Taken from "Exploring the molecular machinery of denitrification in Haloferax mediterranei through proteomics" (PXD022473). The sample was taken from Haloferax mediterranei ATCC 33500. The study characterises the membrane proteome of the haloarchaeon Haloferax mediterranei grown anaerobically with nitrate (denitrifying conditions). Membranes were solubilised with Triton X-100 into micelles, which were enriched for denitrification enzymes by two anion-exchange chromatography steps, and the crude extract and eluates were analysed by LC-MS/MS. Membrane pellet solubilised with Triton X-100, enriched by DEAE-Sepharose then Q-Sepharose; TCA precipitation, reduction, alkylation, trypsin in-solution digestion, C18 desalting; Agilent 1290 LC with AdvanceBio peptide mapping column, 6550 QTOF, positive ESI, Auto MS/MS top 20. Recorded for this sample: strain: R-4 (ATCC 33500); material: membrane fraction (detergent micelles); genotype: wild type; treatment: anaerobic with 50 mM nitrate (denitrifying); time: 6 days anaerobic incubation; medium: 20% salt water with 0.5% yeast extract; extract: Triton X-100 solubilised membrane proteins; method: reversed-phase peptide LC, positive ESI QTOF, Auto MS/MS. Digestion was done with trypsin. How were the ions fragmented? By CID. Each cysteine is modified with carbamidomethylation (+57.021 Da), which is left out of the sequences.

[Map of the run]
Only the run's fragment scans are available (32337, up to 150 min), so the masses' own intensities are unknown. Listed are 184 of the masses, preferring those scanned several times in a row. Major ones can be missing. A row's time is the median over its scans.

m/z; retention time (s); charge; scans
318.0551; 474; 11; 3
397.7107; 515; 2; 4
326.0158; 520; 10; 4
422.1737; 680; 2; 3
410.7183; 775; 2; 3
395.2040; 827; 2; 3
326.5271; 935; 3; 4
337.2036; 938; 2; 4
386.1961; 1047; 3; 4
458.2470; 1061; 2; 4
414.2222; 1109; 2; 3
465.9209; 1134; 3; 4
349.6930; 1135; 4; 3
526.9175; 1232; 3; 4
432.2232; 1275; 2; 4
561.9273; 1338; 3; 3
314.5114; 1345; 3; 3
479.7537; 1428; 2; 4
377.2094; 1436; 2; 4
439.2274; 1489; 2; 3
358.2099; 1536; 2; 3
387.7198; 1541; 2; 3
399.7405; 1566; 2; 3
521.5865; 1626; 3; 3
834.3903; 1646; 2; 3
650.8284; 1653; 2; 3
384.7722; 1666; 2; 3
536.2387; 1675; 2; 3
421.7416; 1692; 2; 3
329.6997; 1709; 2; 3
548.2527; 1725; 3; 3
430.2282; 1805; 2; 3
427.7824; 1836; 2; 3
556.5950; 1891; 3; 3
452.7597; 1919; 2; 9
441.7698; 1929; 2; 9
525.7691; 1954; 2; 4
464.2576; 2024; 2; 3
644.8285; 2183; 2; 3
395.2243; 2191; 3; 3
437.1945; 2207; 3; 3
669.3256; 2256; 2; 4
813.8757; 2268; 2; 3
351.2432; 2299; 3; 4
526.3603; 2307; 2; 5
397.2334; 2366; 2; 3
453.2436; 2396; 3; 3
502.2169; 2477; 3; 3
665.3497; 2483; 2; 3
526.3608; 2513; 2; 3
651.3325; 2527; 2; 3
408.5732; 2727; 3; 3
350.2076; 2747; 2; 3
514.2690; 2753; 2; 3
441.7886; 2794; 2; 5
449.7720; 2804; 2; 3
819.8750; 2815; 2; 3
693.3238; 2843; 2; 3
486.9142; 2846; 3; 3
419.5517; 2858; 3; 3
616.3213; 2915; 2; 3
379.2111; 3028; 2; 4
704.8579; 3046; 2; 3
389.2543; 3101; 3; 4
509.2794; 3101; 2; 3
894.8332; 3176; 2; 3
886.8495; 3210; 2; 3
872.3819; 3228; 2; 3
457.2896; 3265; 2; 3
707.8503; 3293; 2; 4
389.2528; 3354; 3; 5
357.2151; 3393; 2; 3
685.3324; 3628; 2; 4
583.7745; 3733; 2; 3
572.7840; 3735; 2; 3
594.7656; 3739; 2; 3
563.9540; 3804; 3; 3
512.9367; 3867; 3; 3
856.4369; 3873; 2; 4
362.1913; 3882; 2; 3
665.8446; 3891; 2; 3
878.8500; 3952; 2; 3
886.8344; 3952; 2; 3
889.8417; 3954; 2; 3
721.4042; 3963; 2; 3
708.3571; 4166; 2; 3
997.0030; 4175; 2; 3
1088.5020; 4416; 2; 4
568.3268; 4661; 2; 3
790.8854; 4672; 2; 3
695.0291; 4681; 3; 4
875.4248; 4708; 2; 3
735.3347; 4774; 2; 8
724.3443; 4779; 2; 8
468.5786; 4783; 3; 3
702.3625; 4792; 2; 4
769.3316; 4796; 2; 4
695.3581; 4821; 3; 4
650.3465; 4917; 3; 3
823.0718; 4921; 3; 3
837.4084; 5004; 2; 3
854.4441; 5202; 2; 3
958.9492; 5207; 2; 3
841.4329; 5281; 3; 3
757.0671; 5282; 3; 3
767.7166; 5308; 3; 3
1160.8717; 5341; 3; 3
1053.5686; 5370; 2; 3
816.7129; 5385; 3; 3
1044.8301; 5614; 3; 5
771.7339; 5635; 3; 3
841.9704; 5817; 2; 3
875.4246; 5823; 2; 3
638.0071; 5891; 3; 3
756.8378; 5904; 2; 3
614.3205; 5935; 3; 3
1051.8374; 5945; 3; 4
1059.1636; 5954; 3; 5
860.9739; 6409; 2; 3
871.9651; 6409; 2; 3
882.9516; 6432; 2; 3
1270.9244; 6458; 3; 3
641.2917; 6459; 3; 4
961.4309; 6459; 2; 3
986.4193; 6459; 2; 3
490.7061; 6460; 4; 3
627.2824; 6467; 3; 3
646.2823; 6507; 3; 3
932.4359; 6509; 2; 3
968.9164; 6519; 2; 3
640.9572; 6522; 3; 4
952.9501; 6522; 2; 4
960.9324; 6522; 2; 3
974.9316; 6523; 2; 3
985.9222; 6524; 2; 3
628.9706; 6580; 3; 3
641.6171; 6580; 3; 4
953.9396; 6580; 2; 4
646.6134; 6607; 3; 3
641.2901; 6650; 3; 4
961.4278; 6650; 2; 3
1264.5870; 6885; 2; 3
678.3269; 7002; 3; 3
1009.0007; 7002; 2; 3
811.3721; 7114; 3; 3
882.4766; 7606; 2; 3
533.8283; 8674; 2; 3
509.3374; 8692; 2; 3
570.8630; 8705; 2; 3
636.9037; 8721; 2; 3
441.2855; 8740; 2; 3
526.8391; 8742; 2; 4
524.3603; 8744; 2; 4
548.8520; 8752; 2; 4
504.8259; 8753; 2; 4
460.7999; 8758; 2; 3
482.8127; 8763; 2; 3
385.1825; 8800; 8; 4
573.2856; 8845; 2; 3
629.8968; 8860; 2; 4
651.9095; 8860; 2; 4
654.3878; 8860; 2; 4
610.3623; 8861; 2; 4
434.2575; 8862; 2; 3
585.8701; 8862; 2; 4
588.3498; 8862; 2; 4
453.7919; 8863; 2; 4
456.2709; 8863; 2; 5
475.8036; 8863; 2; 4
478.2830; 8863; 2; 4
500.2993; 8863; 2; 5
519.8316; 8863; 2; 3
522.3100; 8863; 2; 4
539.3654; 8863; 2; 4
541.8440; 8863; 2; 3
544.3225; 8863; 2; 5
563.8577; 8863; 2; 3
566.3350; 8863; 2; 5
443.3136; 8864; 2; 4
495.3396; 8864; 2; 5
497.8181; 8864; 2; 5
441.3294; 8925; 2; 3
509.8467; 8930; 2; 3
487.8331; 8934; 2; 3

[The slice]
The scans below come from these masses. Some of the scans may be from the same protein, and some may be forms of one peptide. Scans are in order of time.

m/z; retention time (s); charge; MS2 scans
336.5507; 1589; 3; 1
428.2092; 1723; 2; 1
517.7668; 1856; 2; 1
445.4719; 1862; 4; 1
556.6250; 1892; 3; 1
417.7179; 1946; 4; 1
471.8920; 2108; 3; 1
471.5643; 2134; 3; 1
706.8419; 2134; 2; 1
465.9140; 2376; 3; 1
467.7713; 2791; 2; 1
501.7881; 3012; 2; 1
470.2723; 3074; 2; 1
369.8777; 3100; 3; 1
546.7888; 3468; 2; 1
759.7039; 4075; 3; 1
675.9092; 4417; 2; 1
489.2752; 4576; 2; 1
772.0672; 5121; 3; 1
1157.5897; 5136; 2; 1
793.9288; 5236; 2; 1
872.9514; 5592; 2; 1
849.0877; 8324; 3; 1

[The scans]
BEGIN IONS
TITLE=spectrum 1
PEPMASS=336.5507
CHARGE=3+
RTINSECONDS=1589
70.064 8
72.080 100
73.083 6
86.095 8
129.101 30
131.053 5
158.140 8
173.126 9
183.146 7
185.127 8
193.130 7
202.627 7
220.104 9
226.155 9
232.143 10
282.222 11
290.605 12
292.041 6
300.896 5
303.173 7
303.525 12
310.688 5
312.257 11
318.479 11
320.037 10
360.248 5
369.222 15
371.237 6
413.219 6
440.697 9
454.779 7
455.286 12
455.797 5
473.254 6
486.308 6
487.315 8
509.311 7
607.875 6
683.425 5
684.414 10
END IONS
Plausible peptides:
1. VPKPIAVQR [probable, 85%]
Assigned peaks: P immonium 70.064 | V immonium 72.080 | V immonium iso1 73.083 | L/I immonium 86.095 | y2 303.173 | y8 2+ 454.779 | internal-PIAVQ 509.311 | y6 683.425

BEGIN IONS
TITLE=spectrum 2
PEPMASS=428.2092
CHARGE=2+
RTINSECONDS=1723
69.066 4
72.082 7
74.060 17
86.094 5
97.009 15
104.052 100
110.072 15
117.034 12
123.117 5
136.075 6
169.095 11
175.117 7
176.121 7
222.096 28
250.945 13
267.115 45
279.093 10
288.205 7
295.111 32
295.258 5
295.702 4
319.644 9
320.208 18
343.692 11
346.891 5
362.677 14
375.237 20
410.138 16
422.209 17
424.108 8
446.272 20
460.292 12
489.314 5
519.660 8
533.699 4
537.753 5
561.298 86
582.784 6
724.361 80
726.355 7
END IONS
Plausible peptides:
1. MYDASLR [probable, 90%]
Assigned peaks: L/I immonium 86.094 | M immonium 104.052 | Y immonium 136.075 | y1 175.117 | a2 267.115 | y2 288.205 | b2 295.111 | y3 375.237 | b3 410.138 | y4 446.272 | y5 561.298 | y6 724.361

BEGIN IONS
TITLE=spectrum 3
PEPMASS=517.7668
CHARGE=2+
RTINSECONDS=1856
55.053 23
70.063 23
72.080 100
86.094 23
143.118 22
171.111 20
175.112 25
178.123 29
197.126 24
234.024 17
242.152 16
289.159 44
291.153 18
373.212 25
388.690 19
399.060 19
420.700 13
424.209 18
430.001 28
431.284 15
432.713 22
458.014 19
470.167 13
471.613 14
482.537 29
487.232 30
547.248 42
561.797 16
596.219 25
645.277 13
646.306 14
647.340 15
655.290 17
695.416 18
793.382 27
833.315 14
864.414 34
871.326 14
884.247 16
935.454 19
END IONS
Plausible peptides:
1. VAAFVEENR [secure, 99%]
Assigned peaks: V immonium 72.080 | a2 143.118 | b2 171.111 | b3 242.152 | y2 289.159 | y7-NH3 2+ 424.209 | y7 2+ 432.713 | y4 547.248 | y5 646.306 | y6 793.382 | y7 864.414 | y8 935.454

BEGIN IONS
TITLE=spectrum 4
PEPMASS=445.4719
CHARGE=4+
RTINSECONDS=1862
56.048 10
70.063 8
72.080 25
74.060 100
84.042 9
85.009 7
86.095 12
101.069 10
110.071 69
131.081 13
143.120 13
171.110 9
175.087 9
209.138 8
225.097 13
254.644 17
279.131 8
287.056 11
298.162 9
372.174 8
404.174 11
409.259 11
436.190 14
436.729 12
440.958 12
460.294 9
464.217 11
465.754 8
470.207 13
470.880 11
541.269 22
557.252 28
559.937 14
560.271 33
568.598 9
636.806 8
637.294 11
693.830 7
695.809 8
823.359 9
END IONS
Plausible peptides:
1. TGLVHSAPGHGQEDFAR [probable, 90%]
Assigned peaks: P immonium 70.063 | V immonium 72.080 | a1 74.060 | L/I immonium 86.095 | Q immonium 101.069 | H immonium 110.071 | a2 131.081 | internal-GL 171.110 | internal-HS 225.097 | b5 2+ 254.644 | b6 2+ 298.162 | parent-H2O 4+ 440.958 | y13 3+ 470.207 | y10 2+ 557.252 | y16 3+ 559.937 | y5 637.294 | b14 2+ 693.830 | y13-H2O 2+ 695.809

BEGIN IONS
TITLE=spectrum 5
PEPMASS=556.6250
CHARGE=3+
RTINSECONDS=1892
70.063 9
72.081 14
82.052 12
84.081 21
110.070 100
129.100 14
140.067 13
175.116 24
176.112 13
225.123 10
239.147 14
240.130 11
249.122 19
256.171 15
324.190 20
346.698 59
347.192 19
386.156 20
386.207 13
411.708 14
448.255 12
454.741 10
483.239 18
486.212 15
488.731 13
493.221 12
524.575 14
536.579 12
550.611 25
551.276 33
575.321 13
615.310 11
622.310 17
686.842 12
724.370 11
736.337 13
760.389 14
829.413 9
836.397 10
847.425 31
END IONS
Plausible peptides:
1. VRDALHESGNSVLDR [probable, 90%]
Assigned peaks: V immonium 72.081 | H immonium 110.070 | y1 175.116 | b2-NH3 239.147 | b2 256.171 | b6 2+ 346.698 | y3-NH3 386.207 | b8 2+ 454.741 | b9 2+ 483.239 | y9 2+ 488.731 | parent-H2O 3+ 550.611 | y7 760.389 | y8-H2O 829.413 | y8 847.425

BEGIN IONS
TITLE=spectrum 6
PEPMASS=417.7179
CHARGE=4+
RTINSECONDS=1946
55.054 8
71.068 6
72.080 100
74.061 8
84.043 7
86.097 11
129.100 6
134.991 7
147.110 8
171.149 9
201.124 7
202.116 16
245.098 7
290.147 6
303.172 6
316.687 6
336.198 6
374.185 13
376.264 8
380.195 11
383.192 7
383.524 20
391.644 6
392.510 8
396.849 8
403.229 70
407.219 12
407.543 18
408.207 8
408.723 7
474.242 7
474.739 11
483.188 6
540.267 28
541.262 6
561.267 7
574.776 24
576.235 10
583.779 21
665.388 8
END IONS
Plausible peptides:
1. VRDALHESGNSVLDR [probable, 90%]
Assigned peaks: V immonium 72.080 | L/I immonium 86.097 | y3 2+ 202.116 | y2 290.147 | y3 403.229 | b9-H2O 2+ 474.242 | b9-NH3 2+ 474.739 | b10 2+ 540.267 | b11-H2O 2+ 574.776 | b11 2+ 583.779

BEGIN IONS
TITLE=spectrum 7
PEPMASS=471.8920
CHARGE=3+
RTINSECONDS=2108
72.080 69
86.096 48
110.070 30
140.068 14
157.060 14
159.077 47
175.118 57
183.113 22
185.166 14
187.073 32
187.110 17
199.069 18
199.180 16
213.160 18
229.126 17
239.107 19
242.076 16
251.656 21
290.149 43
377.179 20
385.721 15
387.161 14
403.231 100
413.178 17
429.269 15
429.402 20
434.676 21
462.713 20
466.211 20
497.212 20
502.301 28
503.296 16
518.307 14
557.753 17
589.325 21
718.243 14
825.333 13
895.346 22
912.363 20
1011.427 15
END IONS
Against scan 6, the neutral mass is about 254.19 Da lighter. Recurring here: that scan's y2 and y3. Moved by the same mass, divided by the ion's charge: scan 6's b10 2+ to 413.178 (b8 2+ here).
Plausible peptides:
1. DALHESGN[Deamidated]SVLDR [probable, 90%]
Assigned peaks: V immonium 72.080 | L/I immonium 86.096 | H immonium 110.070 | a2 159.077 | y1 175.118 | internal-VL-CO 185.166 | b2 187.073 | internal-VL 213.160 | y4 2+ 251.656 | y2 290.149 | y3 403.231 | b8 2+ 413.178 | parent-NH3 3+ 466.211 | b10-H2O 2+ 497.212 | y4 502.301 | y10 2+ 557.753 | y5 589.325 | b8 825.333 | b9-NH3 895.346 | b9 912.363 | b10 1011.427

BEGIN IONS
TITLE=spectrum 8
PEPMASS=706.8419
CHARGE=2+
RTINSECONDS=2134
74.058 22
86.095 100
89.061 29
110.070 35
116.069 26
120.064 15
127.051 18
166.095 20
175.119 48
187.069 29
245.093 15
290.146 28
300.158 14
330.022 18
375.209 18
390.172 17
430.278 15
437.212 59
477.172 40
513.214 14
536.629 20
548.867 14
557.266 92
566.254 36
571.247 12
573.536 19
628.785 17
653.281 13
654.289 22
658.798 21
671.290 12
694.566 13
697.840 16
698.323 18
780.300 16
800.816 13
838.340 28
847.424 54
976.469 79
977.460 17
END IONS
Against scan 7, this peptide measures about 0.98 Da lighter. Shared peaks include that scan's b2, y1 and y2. Shifted by that mass, divided by the ion's charge: that scan's y10 2+ to 557.266.
Plausible peptides:
1. DALHESGNSVLDR [secure, 99%]
Assigned peaks: L/I immonium 86.095 | H immonium 110.070 | y1 175.119 | b2 187.069 | y2 290.146 | b3 300.158 | b4 437.212 | y10 2+ 557.266 | b5 566.254 | b6 653.281 | parent-H2O 2+ 697.840 | parent-NH3 2+ 698.323 | y8 847.424 | y9 976.469

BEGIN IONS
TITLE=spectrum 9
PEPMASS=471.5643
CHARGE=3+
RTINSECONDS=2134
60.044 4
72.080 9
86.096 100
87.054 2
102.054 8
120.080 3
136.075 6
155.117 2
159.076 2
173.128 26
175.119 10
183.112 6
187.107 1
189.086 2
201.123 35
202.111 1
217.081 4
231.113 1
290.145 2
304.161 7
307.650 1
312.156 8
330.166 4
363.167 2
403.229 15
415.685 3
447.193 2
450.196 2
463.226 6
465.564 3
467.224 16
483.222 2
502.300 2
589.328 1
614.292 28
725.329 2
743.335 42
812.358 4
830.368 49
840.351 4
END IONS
Compared with scan 7, this peptide measures about 0.98 Da lighter. The peaks in common include that scan's y1, y2, y3, y4 and y5.
Plausible peptides:
1. DALHESGNSVLDR [probable, 90%]
Assigned peaks: S immonium 60.044 | V immonium 72.080 | L/I immonium 86.096 | N immonium 87.054 | E immonium 102.054 | a2 159.076 | y1 175.119 | y2 290.145 | y3 403.229 | b9-H2O 2+ 447.193 | parent-H2O 3+ 465.564 | y4 502.300 | y5 589.328
Probable co-eluting peptide: LSEFYER, 2+, precursor 472.23. Ions: b2 201.123 | y2 304.161 | b3 330.166 | y3 467.224 | y4 614.292 | y5 743.335 | y6 830.368

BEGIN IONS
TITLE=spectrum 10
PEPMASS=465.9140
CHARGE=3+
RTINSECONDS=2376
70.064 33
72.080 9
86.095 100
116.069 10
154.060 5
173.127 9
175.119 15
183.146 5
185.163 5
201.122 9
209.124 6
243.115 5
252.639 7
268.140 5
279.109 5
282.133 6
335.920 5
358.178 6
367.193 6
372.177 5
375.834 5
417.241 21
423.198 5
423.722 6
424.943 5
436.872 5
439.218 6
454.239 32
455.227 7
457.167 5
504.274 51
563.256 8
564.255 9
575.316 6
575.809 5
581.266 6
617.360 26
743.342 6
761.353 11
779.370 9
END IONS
Plausible peptides:
1. EVGHASPTISLER [secure, 99%]
Assigned peaks: P immonium 70.064 | V immonium 72.080 | L/I immonium 86.095 | y1 175.119 | a2 201.122 | y3 2+ 209.124 | y4 2+ 252.639 | b6-H2O 2+ 282.133 | y3 417.241 | b4 423.198 | y4 504.274 | b6-H2O 563.256 | b6 581.266 | y5 617.360 | b8-H2O 761.353 | b8 779.370

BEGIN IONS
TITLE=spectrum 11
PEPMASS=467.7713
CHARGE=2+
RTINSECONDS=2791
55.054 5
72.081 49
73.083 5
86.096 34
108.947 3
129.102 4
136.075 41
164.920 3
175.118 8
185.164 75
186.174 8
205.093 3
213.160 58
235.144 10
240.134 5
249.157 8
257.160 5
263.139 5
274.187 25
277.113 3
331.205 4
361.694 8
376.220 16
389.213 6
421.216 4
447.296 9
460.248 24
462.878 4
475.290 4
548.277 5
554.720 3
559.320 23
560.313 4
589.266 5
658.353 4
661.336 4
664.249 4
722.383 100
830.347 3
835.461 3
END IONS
Plausible peptides:
1. VLYVADVR [secure, 99%]
Assigned peaks: V immonium 72.081 | V immonium iso1 73.083 | L/I immonium 86.096 | Y immonium 136.075 | y1 175.118 | a2 185.164 | b2 213.160 | internal-YV-CO 235.144 | y2-NH3 257.160 | internal-YV 263.139 | y2 274.187 | y6 2+ 361.694 | b3 376.220 | y3 389.213 | a4 447.296 | y4 460.248 | b4 475.290 | y5 559.320 | y6 722.383 | y7 835.461

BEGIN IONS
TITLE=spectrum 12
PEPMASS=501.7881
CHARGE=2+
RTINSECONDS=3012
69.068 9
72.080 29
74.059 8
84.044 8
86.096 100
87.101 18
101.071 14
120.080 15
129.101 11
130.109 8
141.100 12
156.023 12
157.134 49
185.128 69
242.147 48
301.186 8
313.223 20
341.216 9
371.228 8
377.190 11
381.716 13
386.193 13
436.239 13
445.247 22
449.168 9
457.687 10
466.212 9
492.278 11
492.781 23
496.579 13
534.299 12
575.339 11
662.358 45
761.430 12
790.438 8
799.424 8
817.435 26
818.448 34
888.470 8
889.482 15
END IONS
Plausible peptides:
1. IAGVGAYVPR [secure, 99%]
Assigned peaks: V immonium 72.080 | L/I immonium 86.096 | L/I immonium iso1 87.101 | a2 157.134 | b2 185.128 | b3 242.147 | a4 313.223 | b4 341.216 | y9 2+ 445.247 | parent-H2O 2+ 492.781 | y4 534.299 | y6 662.358 | y7 761.430 | y8 818.448 | y9 889.482

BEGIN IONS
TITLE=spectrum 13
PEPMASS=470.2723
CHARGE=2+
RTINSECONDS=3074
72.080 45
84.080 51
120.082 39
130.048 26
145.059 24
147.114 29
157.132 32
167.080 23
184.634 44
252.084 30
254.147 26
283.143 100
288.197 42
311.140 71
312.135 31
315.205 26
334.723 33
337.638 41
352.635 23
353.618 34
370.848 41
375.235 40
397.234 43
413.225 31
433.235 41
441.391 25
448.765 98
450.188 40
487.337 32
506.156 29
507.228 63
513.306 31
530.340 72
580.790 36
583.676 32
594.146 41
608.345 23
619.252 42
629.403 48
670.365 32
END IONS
Plausible peptides: unidentified

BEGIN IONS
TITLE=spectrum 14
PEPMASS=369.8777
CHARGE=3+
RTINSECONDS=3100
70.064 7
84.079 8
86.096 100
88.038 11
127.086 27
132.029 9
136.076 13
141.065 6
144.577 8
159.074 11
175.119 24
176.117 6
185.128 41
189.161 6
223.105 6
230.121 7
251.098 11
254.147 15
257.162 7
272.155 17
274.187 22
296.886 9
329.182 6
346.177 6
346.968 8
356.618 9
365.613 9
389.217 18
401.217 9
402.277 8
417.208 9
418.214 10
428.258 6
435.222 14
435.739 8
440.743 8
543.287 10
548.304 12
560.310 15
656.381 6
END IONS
Plausible peptides:
1. LASYLDK[Carbamyl]VR [probable, 90%]
Assigned peaks: L/I immonium 86.096 | D immonium 88.038 | Y immonium 136.076 | y1 175.119 | b2 185.128 | b3-H2O 254.147 | y2-NH3 257.162 | b3 272.155 | y2 274.187 | b4-H2O 417.208 | y3-NH3 428.258 | b4 435.222 | y4-NH3 543.287 | b5 548.304 | y4 560.310

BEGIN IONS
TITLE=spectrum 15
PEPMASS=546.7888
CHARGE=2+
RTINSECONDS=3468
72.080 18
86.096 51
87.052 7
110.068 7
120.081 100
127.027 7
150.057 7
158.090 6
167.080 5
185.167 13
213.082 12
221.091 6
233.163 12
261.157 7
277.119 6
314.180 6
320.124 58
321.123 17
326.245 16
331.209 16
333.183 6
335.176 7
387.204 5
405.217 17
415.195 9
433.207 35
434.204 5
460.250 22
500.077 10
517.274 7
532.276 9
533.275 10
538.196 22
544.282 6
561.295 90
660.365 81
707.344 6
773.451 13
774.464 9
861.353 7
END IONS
Plausible peptides:
1. GDFLVTEVGR [secure, 99%]
Assigned peaks: V immonium 72.080 | L/I immonium 86.096 | F immonium 120.081 | y1-NH3 158.090 | internal-FL-CO 233.163 | internal-FL 261.157 | y3-NH3 314.180 | b3 320.124 | y3 331.209 | b4-H2O 415.195 | b4 433.207 | y4 460.250 | b5 532.276 | y5 561.295 | y6 660.365 | y7 773.451

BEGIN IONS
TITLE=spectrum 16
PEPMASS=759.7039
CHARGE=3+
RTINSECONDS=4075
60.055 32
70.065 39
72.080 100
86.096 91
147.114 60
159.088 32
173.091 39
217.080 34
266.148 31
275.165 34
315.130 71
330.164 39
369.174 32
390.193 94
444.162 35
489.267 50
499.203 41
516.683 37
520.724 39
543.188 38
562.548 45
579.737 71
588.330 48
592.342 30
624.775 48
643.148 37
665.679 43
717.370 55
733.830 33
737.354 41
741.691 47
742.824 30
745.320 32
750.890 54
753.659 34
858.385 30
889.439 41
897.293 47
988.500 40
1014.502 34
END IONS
Plausible peptides:
1. AMGENELVGVSDASTVEVVDQK [probable, 90%]
Assigned peaks: V immonium 72.080 | L/I immonium 86.096 | y1 147.114 | internal-TVE 330.164 | y3 390.193 | y4 489.267 | y5 588.330 | y6 717.370 | b7 745.320

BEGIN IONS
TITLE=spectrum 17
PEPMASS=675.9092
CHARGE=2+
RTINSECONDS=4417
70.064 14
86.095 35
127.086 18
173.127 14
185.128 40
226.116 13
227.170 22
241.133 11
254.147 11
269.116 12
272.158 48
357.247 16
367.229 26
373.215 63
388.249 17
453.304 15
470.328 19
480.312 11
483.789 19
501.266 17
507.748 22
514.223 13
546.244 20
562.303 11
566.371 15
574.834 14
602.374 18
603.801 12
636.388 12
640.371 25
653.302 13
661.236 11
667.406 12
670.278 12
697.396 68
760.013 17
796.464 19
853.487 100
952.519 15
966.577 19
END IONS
Plausible peptides:
1. LASLLGVGPAVPTR [secure, 99%]
Assigned peaks: P immonium 70.064 | L/I immonium 86.095 | b2 185.128 | internal-GPA 226.116 | b3-H2O 254.147 | b3 272.158 | b4-H2O 367.229 | y3 373.215 | b5-H2O 480.312 | y10 2+ 483.789 | y12-H2O 2+ 574.834 | y6 640.371 | y7 697.396 | y8 796.464 | y9 853.487 | y10 966.577

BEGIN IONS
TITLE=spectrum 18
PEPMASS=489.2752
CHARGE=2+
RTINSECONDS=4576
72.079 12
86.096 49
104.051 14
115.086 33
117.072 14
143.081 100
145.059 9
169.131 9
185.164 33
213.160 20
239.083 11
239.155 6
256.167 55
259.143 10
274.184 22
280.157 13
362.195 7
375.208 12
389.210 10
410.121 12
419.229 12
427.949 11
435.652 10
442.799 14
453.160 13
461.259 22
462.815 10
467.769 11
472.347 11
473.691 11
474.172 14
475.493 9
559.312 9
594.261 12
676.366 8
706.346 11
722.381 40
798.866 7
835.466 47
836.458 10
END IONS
Compared with scan 11, this peptide measures about 43.01 Da heavier. Recurring here: that scan's y2, y3, y5, y6 and y7. Shifted by that mass: that scan's b2 to 256.167, b3 to 419.229.
Plausible peptides:
1. [Carbamyl]-VLYVADVR [probable, 85%]
Assigned peaks: V immonium 72.079 | L/I immonium 86.096 | a1 115.086 | b1 143.081 | b2 256.167 | y2 274.184 | y3 389.210 | b3 419.229 | y5 559.312 | y6 722.381 | y7 835.466

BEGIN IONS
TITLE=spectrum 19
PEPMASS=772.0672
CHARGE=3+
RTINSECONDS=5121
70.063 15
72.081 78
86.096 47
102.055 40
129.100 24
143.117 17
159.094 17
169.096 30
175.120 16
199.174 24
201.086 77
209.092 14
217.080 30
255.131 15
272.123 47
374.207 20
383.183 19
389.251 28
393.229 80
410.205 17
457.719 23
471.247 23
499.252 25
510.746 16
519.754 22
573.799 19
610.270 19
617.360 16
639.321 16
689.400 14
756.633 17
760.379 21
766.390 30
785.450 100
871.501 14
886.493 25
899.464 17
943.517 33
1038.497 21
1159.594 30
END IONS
Plausible peptides:
1. AEAAGVEVETVVSEGTPASEILR [probable, 90%]
Assigned peaks: V immonium 72.081 | L/I immonium 86.096 | E immonium 102.055 | internal-PA 169.096 | y1 175.120 | b2 201.086 | internal-SE 217.080 | b3 272.123 | y7 2+ 393.229 | b6 499.252 | y5 617.360 | parent-NH3 3+ 766.390 | y7 785.450 | y8 886.493 | y17-H2O 2+ 899.464 | y9 943.517 | y11 1159.594

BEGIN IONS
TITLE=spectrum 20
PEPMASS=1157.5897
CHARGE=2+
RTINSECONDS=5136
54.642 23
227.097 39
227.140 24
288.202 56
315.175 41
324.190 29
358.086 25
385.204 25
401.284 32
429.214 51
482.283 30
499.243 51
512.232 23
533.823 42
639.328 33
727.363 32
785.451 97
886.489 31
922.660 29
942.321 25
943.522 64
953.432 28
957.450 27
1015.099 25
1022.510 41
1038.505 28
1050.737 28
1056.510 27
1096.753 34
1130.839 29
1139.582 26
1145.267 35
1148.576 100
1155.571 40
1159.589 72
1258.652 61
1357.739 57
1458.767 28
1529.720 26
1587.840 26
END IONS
The same neutral mass as scan 19, in a different charge state and at about the same time. Recurring here: that scan's b6, y7, y8, y9 and y11.
Plausible peptides:
1. AEAAGVEVETVVSEGTPASEILR [secure, 99%]
Assigned peaks: y2 288.202 | internal-GVEV 385.204 | y3 401.284 | b6 499.243 | b8 727.363 | y7 785.451 | y8 886.489 | y9 943.522 | b10 957.450 | b11-H2O 1038.505 | b11 1056.510 | parent-H2O 2+ 1148.576 | b12 1155.571 | y11 1159.589 | y12 1258.652 | y13 1357.739 | y14 1458.767 | b16 1529.720 | y15 1587.840

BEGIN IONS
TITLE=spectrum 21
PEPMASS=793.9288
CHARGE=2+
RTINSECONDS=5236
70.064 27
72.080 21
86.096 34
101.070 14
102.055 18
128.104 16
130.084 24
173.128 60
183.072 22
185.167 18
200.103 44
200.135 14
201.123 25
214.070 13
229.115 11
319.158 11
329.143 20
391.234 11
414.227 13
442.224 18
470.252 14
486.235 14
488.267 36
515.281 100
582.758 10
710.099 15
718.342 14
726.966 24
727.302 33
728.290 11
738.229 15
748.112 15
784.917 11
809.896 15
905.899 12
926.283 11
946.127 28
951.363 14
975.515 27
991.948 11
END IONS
Plausible peptides:
1. AQELGLDVFVPVDGK [probable, 90%]
Assigned peaks: P immonium 70.064 | V immonium 72.080 | L/I immonium 86.096 | Q immonium 101.070 | E immonium 102.055 | y1-NH3 130.084 | b2 200.103 | y3 319.158 | b3 329.143 | b4 442.224 | y9 2+ 488.267 | y5 515.281 | parent-H2O 2+ 784.917 | y9 975.515

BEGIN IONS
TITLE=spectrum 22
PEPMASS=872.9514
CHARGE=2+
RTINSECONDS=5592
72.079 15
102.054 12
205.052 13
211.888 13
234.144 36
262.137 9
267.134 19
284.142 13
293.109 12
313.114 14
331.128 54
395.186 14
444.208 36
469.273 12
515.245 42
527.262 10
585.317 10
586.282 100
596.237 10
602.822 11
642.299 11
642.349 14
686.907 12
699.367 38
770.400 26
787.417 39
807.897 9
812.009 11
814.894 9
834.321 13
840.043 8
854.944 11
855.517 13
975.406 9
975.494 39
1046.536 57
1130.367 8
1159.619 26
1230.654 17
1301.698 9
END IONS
Plausible peptides: not identified

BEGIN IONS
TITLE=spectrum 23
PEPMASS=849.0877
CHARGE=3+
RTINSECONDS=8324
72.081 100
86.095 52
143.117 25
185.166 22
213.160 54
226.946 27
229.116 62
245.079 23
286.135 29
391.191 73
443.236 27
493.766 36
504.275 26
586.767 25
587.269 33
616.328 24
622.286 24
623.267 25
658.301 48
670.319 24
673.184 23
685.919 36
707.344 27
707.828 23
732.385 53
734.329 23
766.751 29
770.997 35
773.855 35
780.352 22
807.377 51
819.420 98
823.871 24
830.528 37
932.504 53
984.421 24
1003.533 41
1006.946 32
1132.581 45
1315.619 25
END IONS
Plausible peptides:
1. IVVESDDDEVAAAVEALSDLLSER [probable, 90%]
Assigned peaks: V immonium 72.081 | L/I immonium 86.095 | a2 185.166 | b2 213.160 | internal-VE 229.116 | y3 391.191 | y9-NH3 2+ 493.766 | y4 504.275 | y11 2+ 616.328 | y6 732.385 | y7 819.420 | y8 932.504 | b9-H2O 984.421 | y9 1003.533 | y10 1132.581

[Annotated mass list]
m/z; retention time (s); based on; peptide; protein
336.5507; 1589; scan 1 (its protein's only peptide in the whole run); VPKPIAVQR; rio1 (rests on one peptide)
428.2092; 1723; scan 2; MYDASLR; usp
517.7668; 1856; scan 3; VAAFVEENR; ileS
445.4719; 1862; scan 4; TGLVHSAPGHGQEDFAR; ileS
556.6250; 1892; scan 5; VRDALHESGNSVLDR; usp
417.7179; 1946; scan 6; VRDALHESGNSVLDR; usp
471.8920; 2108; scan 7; DALHESGN[Deamidated]SVLDR; usp
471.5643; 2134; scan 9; DALHESGNSVLDR; usp
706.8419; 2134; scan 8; DALHESGNSVLDR; usp
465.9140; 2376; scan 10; EVGHASPTISLER; usp
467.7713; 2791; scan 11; VLYVADVR; usp
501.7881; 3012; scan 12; IAGVGAYVPR; ACP synthase (I3RB68)
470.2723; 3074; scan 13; unlabelled; -
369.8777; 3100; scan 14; LASYLDK[Carbamyl]VR; KRT10 of Homo sapiens (or a close relative), a contaminant
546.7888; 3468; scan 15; GDFLVTEVGR; Cell surface glycoprotein (I3R6Q0)
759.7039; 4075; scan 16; AMGENELVGVSDASTVEVVDQK; Cell surface glycoprotein (I3R6Q0)
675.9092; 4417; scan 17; LASLLGVGPAVPTR; ACP synthase (I3RB68)
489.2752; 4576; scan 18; [Carbamyl]-VLYVADVR; usp
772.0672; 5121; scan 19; AEAAGVEVETVVSEGTPASEILR; usp
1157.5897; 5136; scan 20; AEAAGVEVETVVSEGTPASEILR; usp
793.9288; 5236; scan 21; AQELGLDVFVPVDGK; ileS
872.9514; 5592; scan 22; unlabelled; -
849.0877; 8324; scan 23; IVVESDDDEVAAAVEALSDLLSER; ileS

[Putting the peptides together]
- Scans 2, 5, 6, 7, 8, 9, 10, 11, 18, 19 and 20: 6 peptides of Stress response protein (usp, I3R3W1). These scans cover residues 28-70 and 75-97 of its 145 residues.
- Scans 3, 4, 21 and 23: 4 peptides of Isoleucine--tRNA ligase (ileS, M0J5W5). These scans cover residues 348-379, 864-887 and 1023-1031 of its 1071 residues.
- Scans 12 and 17: 2 peptides of ACP synthase (mvaB_1, I3RB68). These scans cover residues 6-15 and 90-103 of its 476 residues.
- Scans 15 and 16: 2 peptides of Cell surface glycoprotein (HFX_2221, I3R6Q0). These scans cover residues 52-61 and 221-242 of its 360 residues.